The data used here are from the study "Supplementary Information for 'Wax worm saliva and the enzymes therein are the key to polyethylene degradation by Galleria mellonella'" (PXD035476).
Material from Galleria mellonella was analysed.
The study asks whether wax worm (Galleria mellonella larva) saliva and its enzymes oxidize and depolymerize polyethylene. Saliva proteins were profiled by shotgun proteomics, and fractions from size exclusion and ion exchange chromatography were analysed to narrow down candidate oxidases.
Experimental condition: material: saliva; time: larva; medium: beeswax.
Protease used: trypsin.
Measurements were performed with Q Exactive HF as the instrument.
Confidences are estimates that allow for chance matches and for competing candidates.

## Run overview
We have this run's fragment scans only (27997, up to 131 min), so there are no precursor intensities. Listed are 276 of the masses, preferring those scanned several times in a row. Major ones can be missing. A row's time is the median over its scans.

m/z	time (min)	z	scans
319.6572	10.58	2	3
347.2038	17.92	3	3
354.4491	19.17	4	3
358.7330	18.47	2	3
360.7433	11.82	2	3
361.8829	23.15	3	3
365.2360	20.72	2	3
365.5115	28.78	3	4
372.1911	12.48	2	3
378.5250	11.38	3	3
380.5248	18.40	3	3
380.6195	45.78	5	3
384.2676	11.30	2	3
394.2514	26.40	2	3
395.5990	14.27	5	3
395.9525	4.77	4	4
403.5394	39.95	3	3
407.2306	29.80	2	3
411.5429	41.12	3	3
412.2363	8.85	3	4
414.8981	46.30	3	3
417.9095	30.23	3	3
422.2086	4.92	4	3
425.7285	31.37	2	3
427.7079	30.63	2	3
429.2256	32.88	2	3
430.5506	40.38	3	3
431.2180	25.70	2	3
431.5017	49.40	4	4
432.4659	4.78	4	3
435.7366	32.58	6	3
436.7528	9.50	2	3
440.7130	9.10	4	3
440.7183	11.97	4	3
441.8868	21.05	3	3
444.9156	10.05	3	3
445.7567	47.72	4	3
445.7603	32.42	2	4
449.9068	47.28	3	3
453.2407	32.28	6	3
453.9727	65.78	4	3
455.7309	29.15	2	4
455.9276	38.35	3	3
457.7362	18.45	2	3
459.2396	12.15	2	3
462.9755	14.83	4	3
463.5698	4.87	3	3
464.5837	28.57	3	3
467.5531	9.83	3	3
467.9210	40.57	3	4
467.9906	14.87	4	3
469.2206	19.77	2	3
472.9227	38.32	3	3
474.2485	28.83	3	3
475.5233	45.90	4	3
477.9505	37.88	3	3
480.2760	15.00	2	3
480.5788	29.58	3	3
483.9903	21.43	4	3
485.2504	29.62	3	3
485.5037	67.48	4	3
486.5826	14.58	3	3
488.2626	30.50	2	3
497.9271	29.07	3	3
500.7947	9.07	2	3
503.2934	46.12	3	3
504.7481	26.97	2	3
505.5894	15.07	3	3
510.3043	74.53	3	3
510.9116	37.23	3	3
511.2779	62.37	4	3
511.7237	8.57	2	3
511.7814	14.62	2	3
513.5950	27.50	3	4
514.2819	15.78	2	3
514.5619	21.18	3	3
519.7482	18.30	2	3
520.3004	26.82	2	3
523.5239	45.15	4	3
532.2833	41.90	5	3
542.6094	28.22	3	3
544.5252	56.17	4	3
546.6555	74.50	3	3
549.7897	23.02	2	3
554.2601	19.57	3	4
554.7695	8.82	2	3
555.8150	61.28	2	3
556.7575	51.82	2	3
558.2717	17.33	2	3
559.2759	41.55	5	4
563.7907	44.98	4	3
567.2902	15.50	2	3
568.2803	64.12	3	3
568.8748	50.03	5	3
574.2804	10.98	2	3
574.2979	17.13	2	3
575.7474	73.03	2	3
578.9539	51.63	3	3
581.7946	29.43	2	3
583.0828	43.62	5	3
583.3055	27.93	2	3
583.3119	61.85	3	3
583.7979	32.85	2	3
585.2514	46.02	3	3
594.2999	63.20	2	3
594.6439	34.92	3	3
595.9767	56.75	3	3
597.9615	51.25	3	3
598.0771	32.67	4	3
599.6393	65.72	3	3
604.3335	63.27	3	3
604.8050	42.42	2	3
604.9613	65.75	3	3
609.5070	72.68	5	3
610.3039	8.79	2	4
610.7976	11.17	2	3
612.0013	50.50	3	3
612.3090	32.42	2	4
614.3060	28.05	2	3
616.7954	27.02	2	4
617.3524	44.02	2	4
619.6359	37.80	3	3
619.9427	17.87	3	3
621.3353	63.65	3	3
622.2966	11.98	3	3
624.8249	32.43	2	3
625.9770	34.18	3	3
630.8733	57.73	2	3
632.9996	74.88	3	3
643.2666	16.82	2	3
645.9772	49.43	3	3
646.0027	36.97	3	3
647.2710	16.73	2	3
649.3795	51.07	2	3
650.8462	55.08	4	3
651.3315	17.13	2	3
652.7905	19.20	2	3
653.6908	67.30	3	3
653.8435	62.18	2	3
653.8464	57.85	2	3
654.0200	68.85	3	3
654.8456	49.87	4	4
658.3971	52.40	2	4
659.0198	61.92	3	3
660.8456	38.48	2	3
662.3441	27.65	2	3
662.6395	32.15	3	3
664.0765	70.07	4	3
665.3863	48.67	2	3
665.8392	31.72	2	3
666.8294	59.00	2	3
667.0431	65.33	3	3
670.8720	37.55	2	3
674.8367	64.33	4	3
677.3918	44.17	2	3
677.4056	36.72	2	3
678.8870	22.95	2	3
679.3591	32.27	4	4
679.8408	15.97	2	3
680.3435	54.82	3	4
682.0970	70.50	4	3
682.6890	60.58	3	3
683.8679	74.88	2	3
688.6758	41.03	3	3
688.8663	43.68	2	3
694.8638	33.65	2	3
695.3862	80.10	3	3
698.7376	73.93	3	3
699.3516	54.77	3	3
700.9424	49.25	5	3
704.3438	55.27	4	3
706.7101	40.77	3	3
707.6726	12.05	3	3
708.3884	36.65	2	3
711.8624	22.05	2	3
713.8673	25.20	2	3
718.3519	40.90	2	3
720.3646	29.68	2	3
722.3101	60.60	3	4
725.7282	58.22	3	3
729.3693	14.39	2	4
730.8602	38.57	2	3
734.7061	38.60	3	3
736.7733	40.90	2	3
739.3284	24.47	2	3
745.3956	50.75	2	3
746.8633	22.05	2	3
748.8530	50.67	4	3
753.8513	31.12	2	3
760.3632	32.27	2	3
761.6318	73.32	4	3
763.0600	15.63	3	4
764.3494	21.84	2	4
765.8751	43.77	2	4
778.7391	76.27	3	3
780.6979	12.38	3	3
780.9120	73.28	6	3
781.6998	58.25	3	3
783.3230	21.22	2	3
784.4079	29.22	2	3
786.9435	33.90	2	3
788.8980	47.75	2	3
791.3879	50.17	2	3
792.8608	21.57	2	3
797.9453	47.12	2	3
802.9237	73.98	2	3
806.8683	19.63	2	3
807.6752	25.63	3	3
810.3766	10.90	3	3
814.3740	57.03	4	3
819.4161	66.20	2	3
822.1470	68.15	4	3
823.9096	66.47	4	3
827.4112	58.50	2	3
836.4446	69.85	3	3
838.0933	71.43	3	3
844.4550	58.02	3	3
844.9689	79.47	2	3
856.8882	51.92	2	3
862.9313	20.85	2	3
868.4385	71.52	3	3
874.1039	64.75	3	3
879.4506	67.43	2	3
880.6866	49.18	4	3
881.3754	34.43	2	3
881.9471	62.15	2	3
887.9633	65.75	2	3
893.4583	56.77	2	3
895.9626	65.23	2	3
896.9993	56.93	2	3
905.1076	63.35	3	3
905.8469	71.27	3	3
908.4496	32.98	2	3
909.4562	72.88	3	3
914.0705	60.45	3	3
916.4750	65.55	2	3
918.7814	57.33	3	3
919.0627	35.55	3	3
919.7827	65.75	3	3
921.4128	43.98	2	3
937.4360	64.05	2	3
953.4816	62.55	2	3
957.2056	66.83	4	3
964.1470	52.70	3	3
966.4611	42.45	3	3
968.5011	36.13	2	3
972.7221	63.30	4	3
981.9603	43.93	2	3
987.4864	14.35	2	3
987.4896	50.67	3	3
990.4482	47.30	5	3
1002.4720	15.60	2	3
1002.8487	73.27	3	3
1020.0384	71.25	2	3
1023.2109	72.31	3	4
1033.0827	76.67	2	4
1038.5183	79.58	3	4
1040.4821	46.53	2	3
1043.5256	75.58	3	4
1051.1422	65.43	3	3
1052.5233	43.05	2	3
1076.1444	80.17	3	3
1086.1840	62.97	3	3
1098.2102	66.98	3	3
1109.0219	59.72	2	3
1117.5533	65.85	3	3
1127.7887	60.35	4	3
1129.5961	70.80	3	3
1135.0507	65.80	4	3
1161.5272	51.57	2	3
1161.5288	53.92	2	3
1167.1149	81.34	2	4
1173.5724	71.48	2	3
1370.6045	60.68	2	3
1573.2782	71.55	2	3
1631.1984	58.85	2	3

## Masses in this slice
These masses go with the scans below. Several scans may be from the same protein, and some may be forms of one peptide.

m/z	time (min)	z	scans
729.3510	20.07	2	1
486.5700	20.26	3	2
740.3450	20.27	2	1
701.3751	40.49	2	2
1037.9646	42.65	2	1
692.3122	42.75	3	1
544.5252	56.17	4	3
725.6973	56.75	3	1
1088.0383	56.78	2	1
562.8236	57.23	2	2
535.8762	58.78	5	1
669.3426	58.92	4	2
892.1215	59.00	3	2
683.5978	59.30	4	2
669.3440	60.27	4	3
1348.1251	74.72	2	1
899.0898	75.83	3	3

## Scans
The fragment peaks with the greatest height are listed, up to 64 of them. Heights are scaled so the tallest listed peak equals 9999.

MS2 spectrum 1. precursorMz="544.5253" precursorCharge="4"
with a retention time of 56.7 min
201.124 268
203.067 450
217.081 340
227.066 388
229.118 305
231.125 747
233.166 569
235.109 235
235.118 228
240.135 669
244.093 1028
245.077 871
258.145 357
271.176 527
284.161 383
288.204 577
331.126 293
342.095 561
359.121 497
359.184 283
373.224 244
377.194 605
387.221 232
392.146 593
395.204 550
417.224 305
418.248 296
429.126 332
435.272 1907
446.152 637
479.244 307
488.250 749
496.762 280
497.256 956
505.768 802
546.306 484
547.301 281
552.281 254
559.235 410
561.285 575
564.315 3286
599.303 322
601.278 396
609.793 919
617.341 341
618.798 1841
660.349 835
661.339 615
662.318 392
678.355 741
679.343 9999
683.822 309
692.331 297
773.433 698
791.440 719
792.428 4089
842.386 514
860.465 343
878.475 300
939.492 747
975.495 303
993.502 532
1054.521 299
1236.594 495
Proposed peptide: EKHPSVLSDQDFIDEFLR
Posterior probability: 99%
Source protein: Possible lysine-specific histone demethylase 1-like (LOC113514762, A0ABM3MBA7)
Fragment ions: 288.204 is y_2 | 435.272 is y_3 | 564.315 is y_4 | 679.343 is y_5 | 792.428 is y_6 | 939.492 is y_7 | 1054.521 is y_8 | 258.145 is b_2 | 395.204 is b_3 | 678.355 is b_6 | 791.440 is b_7 | 878.475 is b_8 | 993.502 is b_9 | 497.256 is b_9++ | 561.285 is b_10++ | 1236.594 is b_11 | 618.798 is b_11++ | 692.331 is b_12++ | 271.176 is y_2-NH3 | 418.248 is y_3-NH3 | 546.306 is y_4-H2O | 662.318 is y_5-NH3 | 240.135 is b_2-H2O | 377.194 is b_3-H2O | 660.349 is b_6-H2O | 661.339 is b_6-NH3 | 773.433 is b_7-H2O | 387.221 is b_7-H2O++ | 860.465 is b_8-H2O | 975.495 is b_9-H2O | 488.250 is b_9-H2O++ | 552.281 is b_10-H2O++ | 609.793 is b_11-H2O++ | 683.822 is b_12-NH3++ | 201.124 is LS internal | 203.067 is SD internal | 217.081 is DE-CO internal | 227.066 is DE-H2O internal | 229.118 is ID internal | 235.118 is HP internal | 244.093 is DQ internal | 245.077 is DE internal | 284.161 is PSV internal | 331.126 is SDQ internal | 359.121 is DQD internal | 392.146 is DEF internal | 446.152 is SDQD internal | 599.303 is PSVLSD internal

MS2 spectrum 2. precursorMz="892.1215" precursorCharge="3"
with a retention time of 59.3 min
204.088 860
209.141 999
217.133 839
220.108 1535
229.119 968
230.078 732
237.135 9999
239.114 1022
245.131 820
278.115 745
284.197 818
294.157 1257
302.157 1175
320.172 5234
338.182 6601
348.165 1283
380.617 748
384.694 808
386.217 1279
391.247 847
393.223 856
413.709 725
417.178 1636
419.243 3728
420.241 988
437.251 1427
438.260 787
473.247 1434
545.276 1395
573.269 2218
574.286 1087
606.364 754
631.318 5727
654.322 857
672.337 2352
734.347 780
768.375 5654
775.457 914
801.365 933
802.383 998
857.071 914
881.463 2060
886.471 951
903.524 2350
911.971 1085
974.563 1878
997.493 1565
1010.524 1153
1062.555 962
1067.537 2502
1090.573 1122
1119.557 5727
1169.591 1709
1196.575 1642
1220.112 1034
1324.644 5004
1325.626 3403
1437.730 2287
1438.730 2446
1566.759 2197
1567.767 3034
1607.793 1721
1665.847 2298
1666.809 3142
Proposed peptide: VHTVPFGDGVVELGAEWIHGTSPNR
Posterior probability: 99%
Source protein: Possible lysine-specific histone demethylase 1-like (LOC113514762, A0ABM3MBA7)
Fragment ions: 386.217 is y_3 | 473.247 is y_4 | 574.286 is y_5 | 631.318 is y_6 | 768.375 is y_7 | 384.694 is y_7++ | 881.463 is y_8 | 1067.537 is y_9 | 1196.575 is y_10 | 1324.644 is y_12 | 1437.730 is y_13 | 1566.759 is y_14 | 1665.847 is y_15 | 997.493 is y_19++ | 1119.557 is y_21++ | 237.135 is b_2 | 338.182 is b_3 | 437.251 is b_4 | 1607.793 is b_16 | 654.322 is y_12-NH3++ | 320.172 is b_3-H2O | 419.243 is b_4-H2O | 1090.573 is b_11-H2O | 209.141 is a_2 | 217.133 is PF-CO internal | 229.119 is VE internal | 230.078 is GDG internal | 239.114 is HT internal | 245.131 is PF internal | 417.178 is PFGD internal | 573.269 is PFGDGV internal | 1438.730 is y_13 M+1 | 1567.767 is y_14 M+1

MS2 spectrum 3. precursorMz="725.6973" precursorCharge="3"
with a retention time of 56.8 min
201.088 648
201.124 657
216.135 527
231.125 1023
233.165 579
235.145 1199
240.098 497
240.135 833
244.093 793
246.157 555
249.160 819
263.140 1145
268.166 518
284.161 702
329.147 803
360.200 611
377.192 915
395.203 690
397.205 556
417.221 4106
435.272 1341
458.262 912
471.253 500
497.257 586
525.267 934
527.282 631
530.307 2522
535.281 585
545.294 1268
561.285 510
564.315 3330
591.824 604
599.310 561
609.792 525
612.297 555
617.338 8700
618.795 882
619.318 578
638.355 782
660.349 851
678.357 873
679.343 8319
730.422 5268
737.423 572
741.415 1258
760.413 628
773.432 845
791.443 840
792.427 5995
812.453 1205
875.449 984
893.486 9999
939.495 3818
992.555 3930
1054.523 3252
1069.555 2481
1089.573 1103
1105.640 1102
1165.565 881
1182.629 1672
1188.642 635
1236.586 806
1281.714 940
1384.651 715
The same neutral mass as scan 1, at another charge and at about the same time. The peaks in common include scan 1's b_11, b_11++, y_3, y_4, y_5, y_6, y_7 and y_8.
Proposed peptide: EKHPSVLSDQDFIDEFLR
Posterior probability: 99%
Source protein: Possible lysine-specific histone demethylase 1-like (LOC113514762, A0ABM3MBA7)
Fragment ions: 435.272 is y_3 | 564.315 is y_4 | 679.343 is y_5 | 792.427 is y_6 | 939.495 is y_7 | 1054.523 is y_8 | 1384.651 is y_11 | 395.203 is b_3 | 678.357 is b_6 | 791.443 is b_7 | 497.257 is b_9++ | 561.285 is b_10++ | 1236.586 is b_11 | 618.795 is b_11++ | 1165.565 is y_9-NH3 | 240.135 is b_2-H2O | 377.192 is b_3-H2O | 660.349 is b_6-H2O | 773.432 is b_7-H2O | 609.792 is b_11-H2O++ | 284.161 is PSV internal
Probable co-eluting peptide: SKELSPVAEQLVYLSLGNAR, 3+, precursor 725.40. Ions: 216.135 is b_2 | 246.157 is y_2 | 360.200 is y_3 | 417.221 is y_4 | 458.262 is b_4 | 530.307 is y_5 | 545.294 is b_5 | 617.338 is y_6 | 730.422 is y_7 | 741.415 is b_7 | 812.453 is b_8 | 893.486 is y_8 | 992.555 is y_9 | 1069.555 is b_10 | 1105.640 is y_10 | 1281.714 is b_12

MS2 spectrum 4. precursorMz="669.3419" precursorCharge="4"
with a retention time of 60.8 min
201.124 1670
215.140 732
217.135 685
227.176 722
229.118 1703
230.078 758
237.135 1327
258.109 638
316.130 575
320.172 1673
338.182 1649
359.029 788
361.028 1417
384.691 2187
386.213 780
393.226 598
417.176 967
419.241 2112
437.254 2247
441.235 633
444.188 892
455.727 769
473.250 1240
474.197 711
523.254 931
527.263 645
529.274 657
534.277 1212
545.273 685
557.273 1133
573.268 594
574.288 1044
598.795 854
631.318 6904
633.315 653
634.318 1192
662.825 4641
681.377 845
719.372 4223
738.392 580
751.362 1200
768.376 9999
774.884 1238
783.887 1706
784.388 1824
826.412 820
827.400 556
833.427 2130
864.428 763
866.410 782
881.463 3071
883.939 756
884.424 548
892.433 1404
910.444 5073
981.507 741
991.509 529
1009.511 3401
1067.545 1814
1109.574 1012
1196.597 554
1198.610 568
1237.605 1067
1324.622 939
Same neutral mass as scan 2, in a different charge state, but 2 min later. The peaks in common include that scan's y_5, y_6, y_7, y_7++, y_8, y_9, y_10 and y_12.
Proposed peptide: VHTVPFGDGVVELGAEWIHGTSPNR
Posterior probability: 99%
Source protein: Possible lysine-specific histone demethylase 1-like (LOC113514762, A0ABM3MBA7)
Fragment ions: 386.213 is y_3 | 473.250 is y_4 | 574.288 is y_5 | 631.318 is y_6 | 768.376 is y_7 | 384.691 is y_7++ | 881.463 is y_8 | 441.235 is y_8++ | 1067.545 is y_9 | 534.277 is y_9++ | 1196.597 is y_10 | 598.795 is y_10++ | 634.318 is y_11++ | 1324.622 is y_12 | 662.825 is y_12++ | 719.372 is y_13++ | 783.887 is y_14++ | 833.427 is y_15++ | 237.135 is b_2 | 338.182 is b_3 | 437.254 is b_4 | 681.377 is b_6 | 738.392 is b_7 | 910.444 is b_9 | 455.727 is b_9++ | 1009.511 is b_10 | 1237.605 is b_12 | 557.273 is y_5-NH3 | 751.362 is y_7-NH3 | 864.428 is y_8-NH3 | 774.884 is y_14-H2O++ | 320.172 is b_3-H2O | 419.241 is b_4-H2O | 892.433 is b_9-H2O | 991.509 is b_10-H2O | 201.124 is TV internal | 229.118 is VE internal | 230.078 is GDG internal | 258.109 is GAE internal | 316.130 is EW internal | 417.176 is PFGD internal | 444.188 is GAEW internal | 474.197 is PFGDG internal | 573.268 is PFGDGV internal | 784.388 is y_14++ M+1

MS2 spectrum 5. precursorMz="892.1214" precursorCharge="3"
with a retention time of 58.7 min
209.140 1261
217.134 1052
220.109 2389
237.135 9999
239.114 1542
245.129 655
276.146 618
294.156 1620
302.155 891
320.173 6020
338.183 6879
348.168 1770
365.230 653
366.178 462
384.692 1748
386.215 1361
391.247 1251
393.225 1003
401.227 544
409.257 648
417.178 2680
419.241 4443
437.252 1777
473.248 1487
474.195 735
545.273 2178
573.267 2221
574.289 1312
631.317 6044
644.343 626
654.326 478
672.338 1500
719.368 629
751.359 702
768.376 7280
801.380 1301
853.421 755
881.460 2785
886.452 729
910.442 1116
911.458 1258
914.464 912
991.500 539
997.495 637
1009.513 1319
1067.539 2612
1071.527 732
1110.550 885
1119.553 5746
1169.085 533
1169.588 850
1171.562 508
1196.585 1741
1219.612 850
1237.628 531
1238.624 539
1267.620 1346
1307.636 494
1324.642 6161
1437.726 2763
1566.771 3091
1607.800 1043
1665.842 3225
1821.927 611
The same precursor as scan 2. Recurring here: that scan's y_9, y_10, y_12, y_13, y_14, y_15, y_19++ and y_21++.
Proposed peptide: VHTVPFGDGVVELGAEWIHGTSPNR
Posterior probability: 99%
Source protein: Possible lysine-specific histone demethylase 1-like (LOC113514762, A0ABM3MBA7)
Fragment ions: 386.215 is y_3 | 473.248 is y_4 | 574.289 is y_5 | 631.317 is y_6 | 768.376 is y_7 | 384.692 is y_7++ | 881.460 is y_8 | 1067.539 is y_9 | 1196.585 is y_10 | 1267.620 is y_11 | 1324.642 is y_12 | 1437.726 is y_13 | 719.368 is y_13++ | 1566.771 is y_14 | 1665.842 is y_15 | 1821.927 is y_17 | 997.495 is y_19++ | 1119.553 is y_21++ | 1169.085 is y_22++ | 1219.612 is y_23++ | 237.135 is b_2 | 338.183 is b_3 | 437.252 is b_4 | 853.421 is b_8 | 910.442 is b_9 | 1009.513 is b_10 | 1237.628 is b_12 | 1607.800 is b_16 | 1110.550 is y_21-H2O++ | 320.173 is b_3-H2O | 419.241 is b_4-H2O | 991.500 is b_10-H2O | 209.140 is a_2 | 409.257 is a_4 | 886.452 is p-NH3+++ | 217.134 is PF-CO internal | 239.114 is HT internal | 245.129 is PF internal | 417.178 is PFGD internal | 573.267 is PFGDGV internal | 1169.588 is y_22++ M+1 | 1238.624 is b_12 M+1

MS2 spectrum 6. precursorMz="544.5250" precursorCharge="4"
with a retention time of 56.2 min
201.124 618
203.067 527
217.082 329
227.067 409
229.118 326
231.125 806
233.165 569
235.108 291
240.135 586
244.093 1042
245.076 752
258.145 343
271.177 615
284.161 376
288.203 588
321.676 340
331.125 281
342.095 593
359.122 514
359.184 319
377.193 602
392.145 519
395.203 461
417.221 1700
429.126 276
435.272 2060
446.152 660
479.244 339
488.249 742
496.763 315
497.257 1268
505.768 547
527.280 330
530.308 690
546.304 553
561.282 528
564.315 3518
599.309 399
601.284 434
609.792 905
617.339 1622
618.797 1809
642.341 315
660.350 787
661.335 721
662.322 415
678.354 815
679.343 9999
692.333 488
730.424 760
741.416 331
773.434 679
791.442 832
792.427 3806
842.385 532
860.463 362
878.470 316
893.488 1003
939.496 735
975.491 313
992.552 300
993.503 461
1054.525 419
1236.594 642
The same neutral mass as scan 3, at another charge. The peaks in common include scan 3's b_11, b_11++, y_3, y_4, y_5, y_6, y_7 and y_8.
Proposed peptide: EKHPSVLSDQDFIDEFLR
Posterior probability: 99%
Source protein: Possible lysine-specific histone demethylase 1-like (LOC113514762, A0ABM3MBA7)
Fragment ions: 288.203 is y_2 | 435.272 is y_3 | 564.315 is y_4 | 679.343 is y_5 | 792.427 is y_6 | 939.496 is y_7 | 1054.525 is y_8 | 258.145 is b_2 | 395.203 is b_3 | 678.354 is b_6 | 791.442 is b_7 | 878.470 is b_8 | 993.503 is b_9 | 497.257 is b_9++ | 561.282 is b_10++ | 1236.594 is b_11 | 618.797 is b_11++ | 692.333 is b_12++ | 271.177 is y_2-NH3 | 546.304 is y_4-H2O | 662.322 is y_5-NH3 | 240.135 is b_2-H2O | 377.193 is b_3-H2O | 660.350 is b_6-H2O | 661.335 is b_6-NH3 | 773.434 is b_7-H2O | 860.463 is b_8-H2O | 975.491 is b_9-H2O | 488.249 is b_9-H2O++ | 609.792 is b_11-H2O++ | 201.124 is LS internal | 203.067 is SD internal | 217.082 is DE-CO internal | 227.067 is DE-H2O internal | 229.118 is ID internal | 244.093 is DQ internal | 245.076 is DE internal | 284.161 is PSV internal | 331.125 is SDQ internal | 359.122 is DQD internal | 392.145 is DEF internal | 446.152 is SDQD internal | 599.309 is PSVLSD internal

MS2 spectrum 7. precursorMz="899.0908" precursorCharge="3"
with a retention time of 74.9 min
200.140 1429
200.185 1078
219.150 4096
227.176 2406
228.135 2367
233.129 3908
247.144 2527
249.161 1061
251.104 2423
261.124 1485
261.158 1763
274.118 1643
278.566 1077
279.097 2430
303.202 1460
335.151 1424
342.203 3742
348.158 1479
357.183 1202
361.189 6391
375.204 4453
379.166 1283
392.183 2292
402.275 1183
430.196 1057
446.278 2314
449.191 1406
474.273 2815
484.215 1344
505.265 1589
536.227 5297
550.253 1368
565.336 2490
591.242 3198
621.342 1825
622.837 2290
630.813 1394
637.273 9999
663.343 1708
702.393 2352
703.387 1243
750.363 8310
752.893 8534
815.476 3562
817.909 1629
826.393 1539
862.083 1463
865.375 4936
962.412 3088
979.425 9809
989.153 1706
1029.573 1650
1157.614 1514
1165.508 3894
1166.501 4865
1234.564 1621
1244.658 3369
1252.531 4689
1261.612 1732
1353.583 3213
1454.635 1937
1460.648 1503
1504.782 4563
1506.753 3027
Proposed peptide: FVNLFISGYEATTSWNDLTSNC[+57.0215]R
Posterior probability: 99%
Source protein: Possible lysine-specific histone demethylase 1-like (LOC113514762, A0ABM3MBA7)
Fragment ions: 335.151 is y_2 | 449.191 is y_3 | 536.227 is y_4 | 637.273 is y_5 | 750.363 is y_6 | 865.375 is y_7 | 979.425 is y_8 | 1165.508 is y_9 | 1252.531 is y_10 | 1353.583 is y_11 | 1454.635 is y_12 | 247.144 is b_2 | 361.189 is b_3 | 474.273 is b_4 | 621.342 is b_5 | 962.412 is y_8-NH3 | 219.150 is a_2 | 446.278 is a_4 | 200.140 is NL-CO internal | 228.135 is NL internal | 261.158 is LF internal | 274.118 is SW internal | 375.204 is NLF internal

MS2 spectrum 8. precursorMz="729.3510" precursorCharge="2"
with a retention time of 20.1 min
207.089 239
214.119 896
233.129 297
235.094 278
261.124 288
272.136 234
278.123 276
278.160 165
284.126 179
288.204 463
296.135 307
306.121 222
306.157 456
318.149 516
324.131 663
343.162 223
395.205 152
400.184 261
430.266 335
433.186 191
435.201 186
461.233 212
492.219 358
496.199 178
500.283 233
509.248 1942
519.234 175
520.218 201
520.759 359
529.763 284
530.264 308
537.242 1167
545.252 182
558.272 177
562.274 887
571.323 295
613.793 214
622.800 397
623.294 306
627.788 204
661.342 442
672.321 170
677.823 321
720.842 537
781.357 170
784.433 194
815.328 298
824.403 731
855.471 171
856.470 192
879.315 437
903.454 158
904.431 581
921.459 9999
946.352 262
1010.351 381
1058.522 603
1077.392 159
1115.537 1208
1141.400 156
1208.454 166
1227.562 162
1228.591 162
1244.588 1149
Proposed peptide: NVEGHPYVSWNR
Posterior probability: 99%
Source protein: Possible lysine-specific histone demethylase 1-like (LOC113514762, A0ABM3MBA7)
Fragment ions: 562.274 is y_4 | 661.342 is y_5 | 824.403 is y_6 | 921.459 is y_7 | 461.233 is y_7++ | 1058.522 is y_8 | 529.763 is y_8++ | 1115.537 is y_9 | 558.272 is y_9++ | 1244.588 is y_10 | 622.800 is y_10++ | 214.119 is b_2 | 343.162 is b_3 | 400.184 is b_4 | 537.242 is b_5 | 272.136 is y_2-NH3 | 545.252 is y_4-NH3 | 903.454 is y_7-H2O | 904.431 is y_7-NH3 | 520.759 is y_8-H2O++ | 1227.562 is y_10-NH3 | 613.793 is y_10-H2O++ | 519.234 is b_5-H2O | 520.218 is b_5-NH3 | 509.248 is a_5 | 720.842 is p-NH3++ | 233.129 is PY-CO internal | 261.124 is PY internal | 306.121 is EGH-H2O internal | 324.131 is EGH internal | 530.264 is y_8++ M+1

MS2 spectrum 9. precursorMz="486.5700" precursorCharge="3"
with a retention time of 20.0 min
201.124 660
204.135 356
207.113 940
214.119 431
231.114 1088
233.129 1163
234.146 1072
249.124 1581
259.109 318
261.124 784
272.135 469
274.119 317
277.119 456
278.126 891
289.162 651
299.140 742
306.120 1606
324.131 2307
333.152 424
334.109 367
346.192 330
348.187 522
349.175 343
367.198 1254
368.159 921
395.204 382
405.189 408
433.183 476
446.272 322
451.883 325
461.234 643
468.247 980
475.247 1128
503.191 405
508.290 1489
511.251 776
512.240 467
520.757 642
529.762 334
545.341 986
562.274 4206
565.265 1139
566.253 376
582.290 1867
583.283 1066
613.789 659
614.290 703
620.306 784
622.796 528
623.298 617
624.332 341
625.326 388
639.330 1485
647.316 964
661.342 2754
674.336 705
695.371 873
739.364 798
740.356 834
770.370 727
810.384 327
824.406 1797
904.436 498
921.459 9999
Same neutral mass as scan 8, at another charge and at about the same time. The peaks in common include that scan's b_2, y_4, y_5, y_6, y_7, y_7++, y_8++ and y_10++.
Proposed peptide: NVEGHPYVSWNR
Posterior probability: 99%
Source protein: Possible lysine-specific histone demethylase 1-like (LOC113514762, A0ABM3MBA7)
Fragment ions: 289.162 is y_2 | 475.247 is y_3 | 562.274 is y_4 | 661.342 is y_5 | 824.406 is y_6 | 921.459 is y_7 | 461.234 is y_7++ | 529.762 is y_8++ | 622.796 is y_10++ | 214.119 is b_2 | 272.135 is y_2-NH3 | 904.436 is y_7-NH3 | 520.757 is y_8-H2O++ | 613.789 is y_10-H2O++ | 306.120 is EGH-H2O internal | 324.131 is EGH internal | 614.290 is y_10-H2O++ M+1 | 623.298 is y_10++ M+1

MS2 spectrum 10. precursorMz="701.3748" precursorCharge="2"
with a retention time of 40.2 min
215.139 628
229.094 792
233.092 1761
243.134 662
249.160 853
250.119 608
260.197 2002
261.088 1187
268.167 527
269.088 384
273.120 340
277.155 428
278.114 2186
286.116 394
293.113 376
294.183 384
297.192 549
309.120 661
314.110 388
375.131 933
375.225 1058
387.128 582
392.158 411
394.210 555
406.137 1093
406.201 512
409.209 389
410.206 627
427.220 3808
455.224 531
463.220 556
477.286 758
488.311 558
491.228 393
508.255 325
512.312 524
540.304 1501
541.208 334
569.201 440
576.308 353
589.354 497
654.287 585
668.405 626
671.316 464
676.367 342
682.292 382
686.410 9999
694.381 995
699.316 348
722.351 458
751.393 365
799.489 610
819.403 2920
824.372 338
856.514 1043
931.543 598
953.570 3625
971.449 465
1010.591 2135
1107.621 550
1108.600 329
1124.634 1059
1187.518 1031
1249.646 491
Proposed peptide: YNNGPGLPTLDIK
Posterior probability: 99%
Source protein: Possible lysine-specific histone demethylase 1-like (LOC113514762, A0ABM3MBA7)
Fragment ions: 260.197 is y_2 | 375.225 is y_3 | 488.311 is y_4 | 589.354 is y_5 | 686.410 is y_6 | 799.489 is y_7 | 856.514 is y_8 | 953.570 is y_9 | 477.286 is y_9++ | 1010.591 is y_10 | 1124.634 is y_11 | 278.114 is b_2 | 392.158 is b_3 | 668.405 is y_6-H2O | 261.088 is b_2-NH3 | 375.131 is b_3-NH3 | 699.316 is b_7-NH3 | 250.119 is a_2 | 215.139 is TL internal | 229.094 is NN internal | 268.167 is PGL internal | 286.116 is NNG internal | 427.220 is PTLD internal | 540.304 is PTLDI internal

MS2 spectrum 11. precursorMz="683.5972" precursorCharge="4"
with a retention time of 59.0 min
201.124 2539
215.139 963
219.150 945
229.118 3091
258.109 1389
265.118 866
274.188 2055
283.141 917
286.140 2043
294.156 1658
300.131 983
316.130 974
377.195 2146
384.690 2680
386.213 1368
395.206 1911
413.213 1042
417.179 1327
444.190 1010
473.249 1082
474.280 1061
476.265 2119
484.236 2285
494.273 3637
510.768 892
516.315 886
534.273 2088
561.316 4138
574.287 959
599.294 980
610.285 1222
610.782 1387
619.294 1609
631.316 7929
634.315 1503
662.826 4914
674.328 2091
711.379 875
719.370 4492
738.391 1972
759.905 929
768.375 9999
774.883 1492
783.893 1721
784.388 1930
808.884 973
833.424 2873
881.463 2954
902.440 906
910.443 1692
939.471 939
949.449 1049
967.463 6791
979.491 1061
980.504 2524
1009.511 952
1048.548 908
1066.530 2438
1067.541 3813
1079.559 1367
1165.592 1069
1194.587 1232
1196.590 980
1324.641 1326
Relative to scan 2, the neutral mass is about 57.02 Da heavier. Shared peaks include scan 2's y_5, y_6, y_7, y_7++, y_8, y_9, y_10 and y_12. Shifted by that mass: that scan's b_2 to 294.156, b_3 to 395.206, b_4 to 494.273.
Proposed peptide: [+57.0215]-VHTVPFGDGVVELGAEWIHGTSPNR
Posterior probability: 50%
Could also be: VH[+57.0215]TVPFGDGVVELGAEWIHGTSPNR [20%]
The site of the modification is ambiguous.
Source protein: Possible lysine-specific histone demethylase 1-like (LOC113514762, A0ABM3MBA7), if the peptide is right
Fragment ions (top candidate): 386.213 is y_3 | 473.249 is y_4 | 574.287 is y_5 | 631.316 is y_6 | 768.375 is y_7 | 384.690 is y_7++ | 881.463 is y_8 | 1067.541 is y_9 | 534.273 is y_9++ | 1196.590 is y_10 | 634.315 is y_11++ | 1324.641 is y_12 | 662.826 is y_12++ | 719.370 is y_13++ | 783.893 is y_14++ | 833.424 is y_15++ | 294.156 is b_2 | 395.206 is b_3 | 494.273 is b_4 | 738.391 is b_6 | 910.443 is b_8 | 967.463 is b_9 | 484.236 is b_9++ | 1066.530 is b_10 | 1165.592 is b_11 | 1079.559 is b_20++ | 774.883 is y_14-H2O++ | 377.195 is b_3-H2O | 476.265 is b_4-H2O | 949.449 is b_9-H2O | 939.471 is a_9 | 201.124 is TV internal | 229.118 is VE internal | 258.109 is GAE internal | 286.140 is TSP internal | 316.130 is EW internal | 417.179 is PFGD internal | 444.190 is GAEW internal | 784.388 is y_14++ M+1

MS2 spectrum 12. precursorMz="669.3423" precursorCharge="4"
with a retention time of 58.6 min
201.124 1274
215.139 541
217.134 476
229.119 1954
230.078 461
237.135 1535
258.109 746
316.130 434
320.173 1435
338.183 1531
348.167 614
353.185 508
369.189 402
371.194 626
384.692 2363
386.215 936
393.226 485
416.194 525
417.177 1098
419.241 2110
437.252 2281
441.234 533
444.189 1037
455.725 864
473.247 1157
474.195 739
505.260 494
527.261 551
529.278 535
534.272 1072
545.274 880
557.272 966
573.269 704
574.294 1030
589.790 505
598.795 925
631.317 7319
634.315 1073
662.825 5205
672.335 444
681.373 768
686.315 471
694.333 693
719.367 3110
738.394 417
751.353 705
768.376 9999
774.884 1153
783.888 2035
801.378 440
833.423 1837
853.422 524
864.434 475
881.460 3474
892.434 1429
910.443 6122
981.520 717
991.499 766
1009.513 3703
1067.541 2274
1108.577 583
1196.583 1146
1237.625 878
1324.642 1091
The same precursor as scan 4, but 2 min earlier. The peaks in common include that scan's y_10, y_10++, y_11++, y_12, y_12++, y_13++, y_14++ and y_15++.
Proposed peptide: VHTVPFGDGVVELGAEWIHGTSPNR
Posterior probability: 99%
Source protein: Possible lysine-specific histone demethylase 1-like (LOC113514762, A0ABM3MBA7)
Fragment ions: 386.215 is y_3 | 473.247 is y_4 | 574.294 is y_5 | 631.317 is y_6 | 768.376 is y_7 | 384.692 is y_7++ | 881.460 is y_8 | 441.234 is y_8++ | 1067.541 is y_9 | 534.272 is y_9++ | 1196.583 is y_10 | 598.795 is y_10++ | 634.315 is y_11++ | 1324.642 is y_12 | 662.825 is y_12++ | 719.367 is y_13++ | 783.888 is y_14++ | 833.423 is y_15++ | 237.135 is b_2 | 338.183 is b_3 | 437.252 is b_4 | 681.373 is b_6 | 738.394 is b_7 | 853.422 is b_8 | 910.443 is b_9 | 455.725 is b_9++ | 1009.513 is b_10 | 505.260 is b_10++ | 1108.577 is b_11 | 1237.625 is b_12 | 369.189 is y_3-NH3 | 557.272 is y_5-NH3 | 751.353 is y_7-NH3 | 864.434 is y_8-NH3 | 589.790 is y_10-H2O++ | 774.884 is y_14-H2O++ | 320.173 is b_3-H2O | 419.241 is b_4-H2O | 892.434 is b_9-H2O | 991.499 is b_10-H2O | 981.520 is a_10 | 201.124 is TV internal | 229.119 is VE internal | 230.078 is GDG internal | 258.109 is GAE internal | 316.130 is EW internal | 371.194 is DGVV internal | 417.177 is PFGD internal | 444.189 is GAEW internal | 573.269 is PFGDGV internal

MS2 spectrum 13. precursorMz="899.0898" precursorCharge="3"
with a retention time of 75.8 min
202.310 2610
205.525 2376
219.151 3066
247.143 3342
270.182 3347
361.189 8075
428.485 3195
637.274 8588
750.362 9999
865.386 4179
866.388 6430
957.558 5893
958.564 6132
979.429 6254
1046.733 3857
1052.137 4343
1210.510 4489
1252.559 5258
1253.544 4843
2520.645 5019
The same precursor as scan 7. The peaks in common include scan 7's b_2, b_3, y_5, y_6, y_7, y_8 and y_10.
Proposed peptide: FVNLFISGYEATTSWNDLTSNC[+57.0215]R
Posterior probability: 90%
Source protein: Possible lysine-specific histone demethylase 1-like (LOC113514762, A0ABM3MBA7)
Fragment ions: 637.274 is y_5 | 750.362 is y_6 | 865.386 is y_7 | 979.429 is y_8 | 1252.559 is y_10 | 247.143 is b_2 | 361.189 is b_3 | 219.151 is a_2

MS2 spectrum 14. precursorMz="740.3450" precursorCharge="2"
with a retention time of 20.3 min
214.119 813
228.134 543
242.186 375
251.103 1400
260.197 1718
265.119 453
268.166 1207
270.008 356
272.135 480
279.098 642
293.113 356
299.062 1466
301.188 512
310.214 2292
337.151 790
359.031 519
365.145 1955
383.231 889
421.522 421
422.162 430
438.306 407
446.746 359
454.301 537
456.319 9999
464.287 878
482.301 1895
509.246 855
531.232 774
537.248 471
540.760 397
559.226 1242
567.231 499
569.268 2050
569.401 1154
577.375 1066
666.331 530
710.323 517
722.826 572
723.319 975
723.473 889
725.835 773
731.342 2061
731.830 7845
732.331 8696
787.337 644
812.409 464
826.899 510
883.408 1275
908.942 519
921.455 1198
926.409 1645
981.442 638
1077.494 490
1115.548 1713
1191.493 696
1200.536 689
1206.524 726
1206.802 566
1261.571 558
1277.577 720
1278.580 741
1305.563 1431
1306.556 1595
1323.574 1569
Proposed peptide: NVEGHPYVSWNR with a sodium ion in place of a proton (+21.982 Da); the site is not settled
Posterior probability: 30%
Source protein: Possible lysine-specific histone demethylase 1-like (LOC113514762, A0ABM3MBA7), if the peptide is right
Fragment ions: 921.455 is y_7 | 1115.548 is y_9 | 214.119 is b_2 | 365.145 is b_3 | 422.162 is b_4 | 559.226 is b_5 | 1305.563 is b_11 | 272.135 is y_2-NH3 | 337.151 is a_3 | 531.232 is a_5 | 1277.577 is a_11 | 731.342 is p-H2O++ | 731.830 is p-NH3++ | 732.331 is p-NH3++ M+1 | 1278.580 is a_11 M+1 | 1306.556 is b_11 M+1

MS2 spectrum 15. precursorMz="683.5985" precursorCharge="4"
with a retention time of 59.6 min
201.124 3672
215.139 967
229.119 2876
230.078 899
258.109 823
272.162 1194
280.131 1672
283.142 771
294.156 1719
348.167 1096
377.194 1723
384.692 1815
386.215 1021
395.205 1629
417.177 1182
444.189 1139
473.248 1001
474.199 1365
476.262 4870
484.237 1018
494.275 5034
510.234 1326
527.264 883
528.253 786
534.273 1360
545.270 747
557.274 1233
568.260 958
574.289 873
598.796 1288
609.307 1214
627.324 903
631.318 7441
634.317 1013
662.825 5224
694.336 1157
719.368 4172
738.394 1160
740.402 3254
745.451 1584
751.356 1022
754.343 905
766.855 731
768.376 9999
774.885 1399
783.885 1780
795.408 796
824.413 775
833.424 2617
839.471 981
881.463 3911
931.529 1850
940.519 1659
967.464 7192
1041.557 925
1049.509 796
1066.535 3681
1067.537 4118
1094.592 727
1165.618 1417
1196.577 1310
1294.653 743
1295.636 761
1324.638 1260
Proposed peptide: [+57.0215]-VHTVPFGDGVVELGAEWIHGTSPNR
Posterior probability: 40%
Could also be: VH[+57.0215]TVPFGDGVVELGAEWIHGTSPNR [30%]
The site of the modification is ambiguous.
Source protein: Possible lysine-specific histone demethylase 1-like (LOC113514762, A0ABM3MBA7), if the peptide is right
Fragment ions (top candidate): 386.215 is y_3 | 473.248 is y_4 | 574.289 is y_5 | 631.318 is y_6 | 768.376 is y_7 | 384.692 is y_7++ | 881.463 is y_8 | 1067.537 is y_9 | 534.273 is y_9++ | 1196.577 is y_10 | 598.796 is y_10++ | 634.317 is y_11++ | 1324.638 is y_12 | 662.825 is y_12++ | 719.368 is y_13++ | 783.885 is y_14++ | 833.424 is y_15++ | 294.156 is b_2 | 395.205 is b_3 | 494.275 is b_4 | 738.394 is b_6 | 795.408 is b_7 | 967.464 is b_9 | 484.237 is b_9++ | 1066.535 is b_10 | 1294.653 is b_12 | 557.274 is y_5-NH3 | 751.356 is y_7-NH3 | 774.885 is y_14-H2O++ | 824.413 is y_15-H2O++ | 377.194 is b_3-H2O | 476.262 is b_4-H2O | 201.124 is TV internal | 229.119 is VE internal | 230.078 is GDG internal | 258.109 is GAE internal | 417.177 is PFGD internal | 444.189 is GAEW internal | 474.199 is PFGDG internal

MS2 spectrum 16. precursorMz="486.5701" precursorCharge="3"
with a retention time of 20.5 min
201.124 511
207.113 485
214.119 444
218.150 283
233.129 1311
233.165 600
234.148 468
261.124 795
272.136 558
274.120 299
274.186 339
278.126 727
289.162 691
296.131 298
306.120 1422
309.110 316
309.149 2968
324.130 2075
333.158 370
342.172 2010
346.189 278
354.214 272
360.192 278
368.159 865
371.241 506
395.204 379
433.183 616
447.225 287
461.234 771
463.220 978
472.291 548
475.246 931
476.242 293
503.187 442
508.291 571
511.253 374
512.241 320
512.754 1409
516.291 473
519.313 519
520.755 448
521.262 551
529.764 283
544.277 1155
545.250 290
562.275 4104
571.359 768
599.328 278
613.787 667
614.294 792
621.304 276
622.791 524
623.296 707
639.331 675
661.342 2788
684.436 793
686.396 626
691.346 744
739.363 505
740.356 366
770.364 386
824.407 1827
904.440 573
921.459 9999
The same precursor as scan 9. Shared peaks include that scan's y_3, y_4, y_5, y_6, y_7, y_7++, y_8++ and y_10++.
Proposed peptide: NVEGHPYVSWNR
Posterior probability: 99%
Source protein: Possible lysine-specific histone demethylase 1-like (LOC113514762, A0ABM3MBA7)
Fragment ions: 289.162 is y_2 | 475.246 is y_3 | 562.275 is y_4 | 661.342 is y_5 | 824.407 is y_6 | 921.459 is y_7 | 461.234 is y_7++ | 529.764 is y_8++ | 622.791 is y_10++ | 214.119 is b_2 | 272.136 is y_2-NH3 | 545.250 is y_4-NH3 | 904.440 is y_7-NH3 | 520.755 is y_8-H2O++ | 613.787 is y_10-H2O++ | 233.129 is PY-CO internal | 261.124 is PY internal | 274.120 is SW internal | 306.120 is EGH-H2O internal | 324.130 is EGH internal | 360.192 is PYV internal | 447.225 is PYVS internal | 614.294 is y_10-H2O++ M+1 | 623.296 is y_10++ M+1

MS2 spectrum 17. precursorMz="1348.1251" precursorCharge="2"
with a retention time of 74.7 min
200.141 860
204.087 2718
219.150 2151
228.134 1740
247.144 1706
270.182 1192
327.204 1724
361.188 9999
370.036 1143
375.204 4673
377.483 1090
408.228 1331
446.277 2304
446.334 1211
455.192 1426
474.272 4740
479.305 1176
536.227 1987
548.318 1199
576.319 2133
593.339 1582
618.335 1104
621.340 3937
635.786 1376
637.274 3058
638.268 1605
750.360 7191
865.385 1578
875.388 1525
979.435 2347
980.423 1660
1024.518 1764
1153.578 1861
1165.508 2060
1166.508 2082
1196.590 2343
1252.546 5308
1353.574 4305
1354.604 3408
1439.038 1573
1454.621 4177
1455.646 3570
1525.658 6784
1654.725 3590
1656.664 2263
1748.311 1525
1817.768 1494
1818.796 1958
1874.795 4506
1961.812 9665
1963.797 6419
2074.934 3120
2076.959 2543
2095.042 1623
The same neutral mass as scan 13, in a different charge state. Recurring here: that scan's b_2, b_3, y_5, y_6, y_7, y_8 and y_10.
Proposed peptide: FVNLFISGYEATTSWNDLTSNC[+57.0215]R
Posterior probability: 99%
Source protein: Possible lysine-specific histone demethylase 1-like (LOC113514762, A0ABM3MBA7)
Fragment ions: 536.227 is y_4 | 637.274 is y_5 | 750.360 is y_6 | 865.385 is y_7 | 979.435 is y_8 | 1165.508 is y_9 | 1252.546 is y_10 | 1353.574 is y_11 | 1454.621 is y_12 | 1525.658 is y_13 | 1654.725 is y_14 | 1817.768 is y_15 | 1874.795 is y_16 | 1961.812 is y_17 | 2074.934 is y_18 | 247.144 is b_2 | 361.188 is b_3 | 474.272 is b_4 | 621.340 is b_5 | 1024.518 is b_9-NH3 | 1153.578 is b_10-NH3 | 219.150 is a_2 | 446.277 is a_4 | 200.141 is NL-CO internal | 228.134 is NL internal | 327.204 is VNL internal | 375.204 is NLF internal | 1166.508 is y_9 M+1

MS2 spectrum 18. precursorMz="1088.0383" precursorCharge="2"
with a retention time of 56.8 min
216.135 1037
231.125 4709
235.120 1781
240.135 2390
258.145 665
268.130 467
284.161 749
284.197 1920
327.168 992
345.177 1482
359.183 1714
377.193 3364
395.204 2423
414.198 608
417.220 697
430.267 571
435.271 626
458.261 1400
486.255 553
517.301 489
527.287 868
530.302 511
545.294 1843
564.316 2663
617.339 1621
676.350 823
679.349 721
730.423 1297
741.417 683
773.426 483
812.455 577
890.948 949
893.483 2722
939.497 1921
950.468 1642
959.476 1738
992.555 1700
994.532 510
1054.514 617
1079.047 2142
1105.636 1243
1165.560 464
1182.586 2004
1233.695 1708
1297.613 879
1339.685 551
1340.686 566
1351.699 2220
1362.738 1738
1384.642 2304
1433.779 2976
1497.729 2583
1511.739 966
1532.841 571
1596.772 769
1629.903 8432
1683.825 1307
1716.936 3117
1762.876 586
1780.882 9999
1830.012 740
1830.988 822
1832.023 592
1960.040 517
Same neutral mass as scan 3, at another charge and at about the same time. The peaks in common include scan 3's b_3, y_3, y_4, y_5, y_7, y_8 and y_11.
Proposed peptide: EKHPSVLSDQDFIDEFLR
Posterior probability: 99%
Source protein: Possible lysine-specific histone demethylase 1-like (LOC113514762, A0ABM3MBA7)
Fragment ions: 435.271 is y_3 | 564.316 is y_4 | 679.349 is y_5 | 939.497 is y_7 | 1054.514 is y_8 | 1182.586 is y_9 | 1297.613 is y_10 | 1384.642 is y_11 | 1497.729 is y_12 | 1683.825 is y_14 | 1780.882 is y_15 | 890.948 is y_15++ | 959.476 is y_16++ | 258.145 is b_2 | 395.204 is b_3 | 1165.560 is y_9-NH3 | 1762.876 is y_15-H2O | 950.468 is y_16-H2O++ | 240.135 is b_2-H2O | 377.193 is b_3-H2O | 773.426 is b_7-H2O | 1079.047 is p-H2O++ | 235.120 is HP internal | 284.161 is PSV internal
Probable co-eluting peptide: SKELSPVAEQLVYLSLGNAR, 2+, precursor 1087.60. Ions: 216.135 is b_2 | 345.177 is b_3 | 417.220 is y_4 | 458.261 is b_4 | 545.294 is b_5 | 617.339 is y_6 | 730.423 is y_7 | 741.417 is b_7 | 812.455 is b_8 | 893.483 is y_8 | 992.555 is y_9 | 1105.636 is y_10 | 1233.695 is y_11 | 1362.738 is y_12 | 1433.779 is y_13 | 1532.841 is y_14 | 1629.903 is y_15 | 1716.936 is y_16 | 1830.012 is y_17

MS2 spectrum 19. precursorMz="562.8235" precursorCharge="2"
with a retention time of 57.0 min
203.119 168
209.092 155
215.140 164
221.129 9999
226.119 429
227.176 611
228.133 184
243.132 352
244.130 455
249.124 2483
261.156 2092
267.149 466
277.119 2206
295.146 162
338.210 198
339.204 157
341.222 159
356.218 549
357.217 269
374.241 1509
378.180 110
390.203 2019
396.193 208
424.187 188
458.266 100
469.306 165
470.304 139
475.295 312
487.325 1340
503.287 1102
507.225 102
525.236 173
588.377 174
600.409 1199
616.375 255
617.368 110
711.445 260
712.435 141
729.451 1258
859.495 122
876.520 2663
Proposed peptide: TFFEILLNK
Posterior probability: 99%
Source protein: Possible lysine-specific histone demethylase 1-like (LOC113514762, A0ABM3MBA7)
Fragment ions: 261.156 is y_2 | 374.241 is y_3 | 487.325 is y_4 | 600.409 is y_5 | 729.451 is y_6 | 876.520 is y_7 | 249.124 is b_2 | 396.193 is b_3 | 525.236 is b_4 | 244.130 is y_2-NH3 | 357.217 is y_3-NH3 | 711.445 is y_6-H2O | 859.495 is y_7-NH3 | 378.180 is b_3-H2O | 507.225 is b_4-H2O | 221.129 is a_2 | 215.140 is EI-CO internal | 227.176 is IL internal | 228.133 is LN internal | 243.132 is EI internal | 267.149 is FF-CO internal | 277.119 is FE internal | 295.146 is FF internal | 338.210 is EIL-H2O internal | 341.222 is LLN internal | 356.218 is EIL internal | 390.203 is FEI internal | 424.187 is FFE internal | 469.306 is EILL internal | 503.287 is FEIL internal

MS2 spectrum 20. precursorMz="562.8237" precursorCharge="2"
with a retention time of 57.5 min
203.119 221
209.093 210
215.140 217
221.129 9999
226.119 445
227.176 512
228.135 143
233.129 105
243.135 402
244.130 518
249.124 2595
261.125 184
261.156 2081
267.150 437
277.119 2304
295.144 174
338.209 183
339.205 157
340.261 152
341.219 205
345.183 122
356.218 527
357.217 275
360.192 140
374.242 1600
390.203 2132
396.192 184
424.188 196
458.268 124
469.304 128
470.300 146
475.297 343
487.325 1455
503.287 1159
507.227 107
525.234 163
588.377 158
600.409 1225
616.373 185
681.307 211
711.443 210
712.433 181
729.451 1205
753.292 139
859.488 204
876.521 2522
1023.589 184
Same precursor as scan 19. Shared peaks include scan 19's b_3, b_4, y_2, y_3, y_4, y_5, y_6 and y_7.
Proposed peptide: TFFEILLNK
Posterior probability: 99%
Source protein: Possible lysine-specific histone demethylase 1-like (LOC113514762, A0ABM3MBA7)
Fragment ions: 261.156 is y_2 | 374.242 is y_3 | 487.325 is y_4 | 600.409 is y_5 | 729.451 is y_6 | 876.521 is y_7 | 1023.589 is y_8 | 249.124 is b_2 | 396.192 is b_3 | 525.234 is b_4 | 244.130 is y_2-NH3 | 357.217 is y_3-NH3 | 470.300 is y_4-NH3 | 711.443 is y_6-H2O | 859.488 is y_7-NH3 | 507.227 is b_4-H2O | 221.129 is a_2 | 215.140 is EI-CO internal | 227.176 is IL internal | 228.135 is LN internal | 243.135 is EI internal | 267.150 is FF-CO internal | 277.119 is FE internal | 295.144 is FF internal | 338.209 is EIL-H2O internal | 340.261 is ILL internal | 341.219 is LLN internal | 356.218 is EIL internal | 390.203 is FEI internal | 424.188 is FFE internal | 469.304 is EILL internal | 503.287 is FEIL internal

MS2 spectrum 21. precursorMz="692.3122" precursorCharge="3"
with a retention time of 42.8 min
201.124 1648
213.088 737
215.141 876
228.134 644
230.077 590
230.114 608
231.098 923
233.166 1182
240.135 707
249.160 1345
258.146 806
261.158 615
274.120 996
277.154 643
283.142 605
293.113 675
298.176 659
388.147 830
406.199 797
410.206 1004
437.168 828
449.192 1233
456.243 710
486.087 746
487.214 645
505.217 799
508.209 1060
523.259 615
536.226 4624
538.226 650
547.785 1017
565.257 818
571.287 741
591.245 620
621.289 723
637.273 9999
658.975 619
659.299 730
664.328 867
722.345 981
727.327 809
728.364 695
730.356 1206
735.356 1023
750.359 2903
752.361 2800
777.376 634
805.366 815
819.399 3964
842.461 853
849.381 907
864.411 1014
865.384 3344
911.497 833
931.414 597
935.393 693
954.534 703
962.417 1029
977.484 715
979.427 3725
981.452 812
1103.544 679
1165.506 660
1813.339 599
Relative to scan 17, the neutral mass is about 620.32 Da lighter. The peaks in common include that scan's y_4, y_5, y_6, y_7, y_8 and y_9.
Proposed peptide: ISGYEATTSWNDLTSNC[+57.0215]R
Posterior probability: 99%
Source protein: Possible lysine-specific histone demethylase 1-like (LOC113514762, A0ABM3MBA7)
Fragment ions: 449.192 is y_3 | 536.226 is y_4 | 637.273 is y_5 | 750.359 is y_6 | 865.384 is y_7 | 979.427 is y_8 | 1165.506 is y_9 | 201.124 is b_2 | 258.146 is b_3 | 621.289 is b_6 | 722.345 is b_7 | 240.135 is b_3-H2O | 215.141 is LT internal | 230.077 is ND internal | 274.120 is SW internal | 293.113 is YE internal | 437.168 is SGYE internal

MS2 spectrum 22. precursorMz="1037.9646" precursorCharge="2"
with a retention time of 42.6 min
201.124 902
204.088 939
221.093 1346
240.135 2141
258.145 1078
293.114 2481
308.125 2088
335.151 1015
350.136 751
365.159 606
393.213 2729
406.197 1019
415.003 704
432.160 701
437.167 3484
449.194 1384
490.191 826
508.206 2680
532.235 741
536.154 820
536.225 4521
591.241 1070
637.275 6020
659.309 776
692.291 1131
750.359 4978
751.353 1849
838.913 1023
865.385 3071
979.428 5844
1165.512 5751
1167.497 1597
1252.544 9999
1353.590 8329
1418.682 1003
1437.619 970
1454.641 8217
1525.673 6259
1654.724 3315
Same neutral mass as scan 21, in a different charge state and at about the same time. Recurring here: that scan's b_3, y_3, y_4, y_5, y_6, y_7, y_8 and y_9.
Proposed peptide: ISGYEATTSWNDLTSNC[+57.0215]R
Posterior probability: 99%
Source protein: Possible lysine-specific histone demethylase 1-like (LOC113514762, A0ABM3MBA7)
Fragment ions: 335.151 is y_2 | 449.194 is y_3 | 536.225 is y_4 | 637.275 is y_5 | 750.359 is y_6 | 865.385 is y_7 | 979.428 is y_8 | 1165.512 is y_9 | 1252.544 is y_10 | 1353.590 is y_11 | 1454.641 is y_12 | 1525.673 is y_13 | 1654.724 is y_14 | 201.124 is b_2 | 258.145 is b_3 | 1437.619 is y_12-NH3 | 240.135 is b_3-H2O | 221.093 is GY internal | 293.114 is YE internal | 308.125 is SGY internal | 350.136 is GYE internal | 437.167 is SGYE internal

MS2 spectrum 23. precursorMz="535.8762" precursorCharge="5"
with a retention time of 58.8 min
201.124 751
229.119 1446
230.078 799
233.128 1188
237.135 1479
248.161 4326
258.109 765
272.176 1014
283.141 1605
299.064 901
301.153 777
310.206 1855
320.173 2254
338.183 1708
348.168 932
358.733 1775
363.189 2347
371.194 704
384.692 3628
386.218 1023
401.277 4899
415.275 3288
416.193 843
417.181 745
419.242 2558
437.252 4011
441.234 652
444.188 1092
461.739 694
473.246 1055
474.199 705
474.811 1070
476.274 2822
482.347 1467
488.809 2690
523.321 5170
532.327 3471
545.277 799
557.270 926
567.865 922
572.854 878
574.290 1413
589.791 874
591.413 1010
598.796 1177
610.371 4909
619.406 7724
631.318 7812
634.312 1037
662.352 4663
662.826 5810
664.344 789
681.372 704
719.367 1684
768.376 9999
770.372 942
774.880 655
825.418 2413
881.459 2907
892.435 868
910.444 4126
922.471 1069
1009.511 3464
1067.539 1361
Proposed peptide: VHTVPFGDGVVELGAEWIHGTSPNR picked at isotope +1
Posterior probability: 99%
Source protein: Possible lysine-specific histone demethylase 1-like (LOC113514762, A0ABM3MBA7)
Fragment ions: 386.218 is y_3 | 473.246 is y_4 | 631.318 is y_6 | 768.376 is y_7 | 384.692 is y_7++ | 881.459 is y_8 | 441.234 is y_8++ | 1067.539 is y_9 | 598.796 is y_10++ | 634.312 is y_11++ | 662.826 is y_12++ | 719.367 is y_13++ | 237.135 is b_2 | 338.183 is b_3 | 437.252 is b_4 | 681.372 is b_6 | 910.444 is b_9 | 1009.511 is b_10 | 557.270 is y_5-NH3 | 589.791 is y_10-H2O++ | 774.880 is y_14-H2O++ | 320.173 is b_3-H2O | 419.242 is b_4-H2O | 892.435 is b_9-H2O | 201.124 is TV internal | 229.119 is VE internal | 230.078 is GDG internal | 258.109 is GAE internal | 371.194 is DGVV internal | 417.181 is PFGD internal | 444.188 is GAEW internal | 474.199 is PFGDG internal

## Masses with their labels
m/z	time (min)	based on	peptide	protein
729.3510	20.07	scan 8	NVEGHPYVSWNR	Possible lysine-specific histone demethylase 1-like (A0ABM3MBA7)
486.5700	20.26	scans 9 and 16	NVEGHPYVSWNR	Possible lysine-specific histone demethylase 1-like (A0ABM3MBA7)
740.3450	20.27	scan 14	NVEGHPYVSWNR plus a sodium ion in place of a proton (+21.982 Da), site not determined (only a guess)	Possible lysine-specific histone demethylase 1-like (A0ABM3MBA7), if the peptide is right
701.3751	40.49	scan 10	YNNGPGLPTLDIK	Possible lysine-specific histone demethylase 1-like (A0ABM3MBA7)
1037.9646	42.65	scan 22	ISGYEATTSWNDLTSNC[+57.0215]R	Possible lysine-specific histone demethylase 1-like (A0ABM3MBA7)
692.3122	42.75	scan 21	ISGYEATTSWNDLTSNC[+57.0215]R	Possible lysine-specific histone demethylase 1-like (A0ABM3MBA7)
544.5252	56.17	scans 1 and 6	EKHPSVLSDQDFIDEFLR	Possible lysine-specific histone demethylase 1-like (A0ABM3MBA7)
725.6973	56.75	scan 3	EKHPSVLSDQDFIDEFLR	Possible lysine-specific histone demethylase 1-like (A0ABM3MBA7)
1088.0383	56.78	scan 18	EKHPSVLSDQDFIDEFLR	Possible lysine-specific histone demethylase 1-like (A0ABM3MBA7)
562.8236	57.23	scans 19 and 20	TFFEILLNK	Possible lysine-specific histone demethylase 1-like (A0ABM3MBA7)
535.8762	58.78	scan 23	VHTVPFGDGVVELGAEWIHGTSPNR picked at isotope +1	Possible lysine-specific histone demethylase 1-like (A0ABM3MBA7)
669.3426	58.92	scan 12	VHTVPFGDGVVELGAEWIHGTSPNR	Possible lysine-specific histone demethylase 1-like (A0ABM3MBA7)
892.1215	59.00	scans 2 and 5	VHTVPFGDGVVELGAEWIHGTSPNR	Possible lysine-specific histone demethylase 1-like (A0ABM3MBA7)
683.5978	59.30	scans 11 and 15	[+57.0215]-VHTVPFGDGVVELGAEWIHGTSPNR (uncertain)	Possible lysine-specific histone demethylase 1-like (A0ABM3MBA7), if the peptide is right
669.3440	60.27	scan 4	VHTVPFGDGVVELGAEWIHGTSPNR	Possible lysine-specific histone demethylase 1-like (A0ABM3MBA7)
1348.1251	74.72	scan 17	FVNLFISGYEATTSWNDLTSNC[+57.0215]R	Possible lysine-specific histone demethylase 1-like (A0ABM3MBA7)
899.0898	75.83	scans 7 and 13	FVNLFISGYEATTSWNDLTSNC[+57.0215]R	Possible lysine-specific histone demethylase 1-like (A0ABM3MBA7)

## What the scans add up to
- Scans 1, 2, 3, 4, 5, 6, 7, 8, 9, 10, 12, 13, 16, 17, 18, 19, 20, 21, 22 and 23: 7 peptides of Possible lysine-specific histone demethylase 1-like (LOC113514762, A0ABM3MBA7). These scans cover residues 75-99, 168-208, 211-222 and 227-248 of its 493 residues. Scans 11, 14 and 15 may belong here too.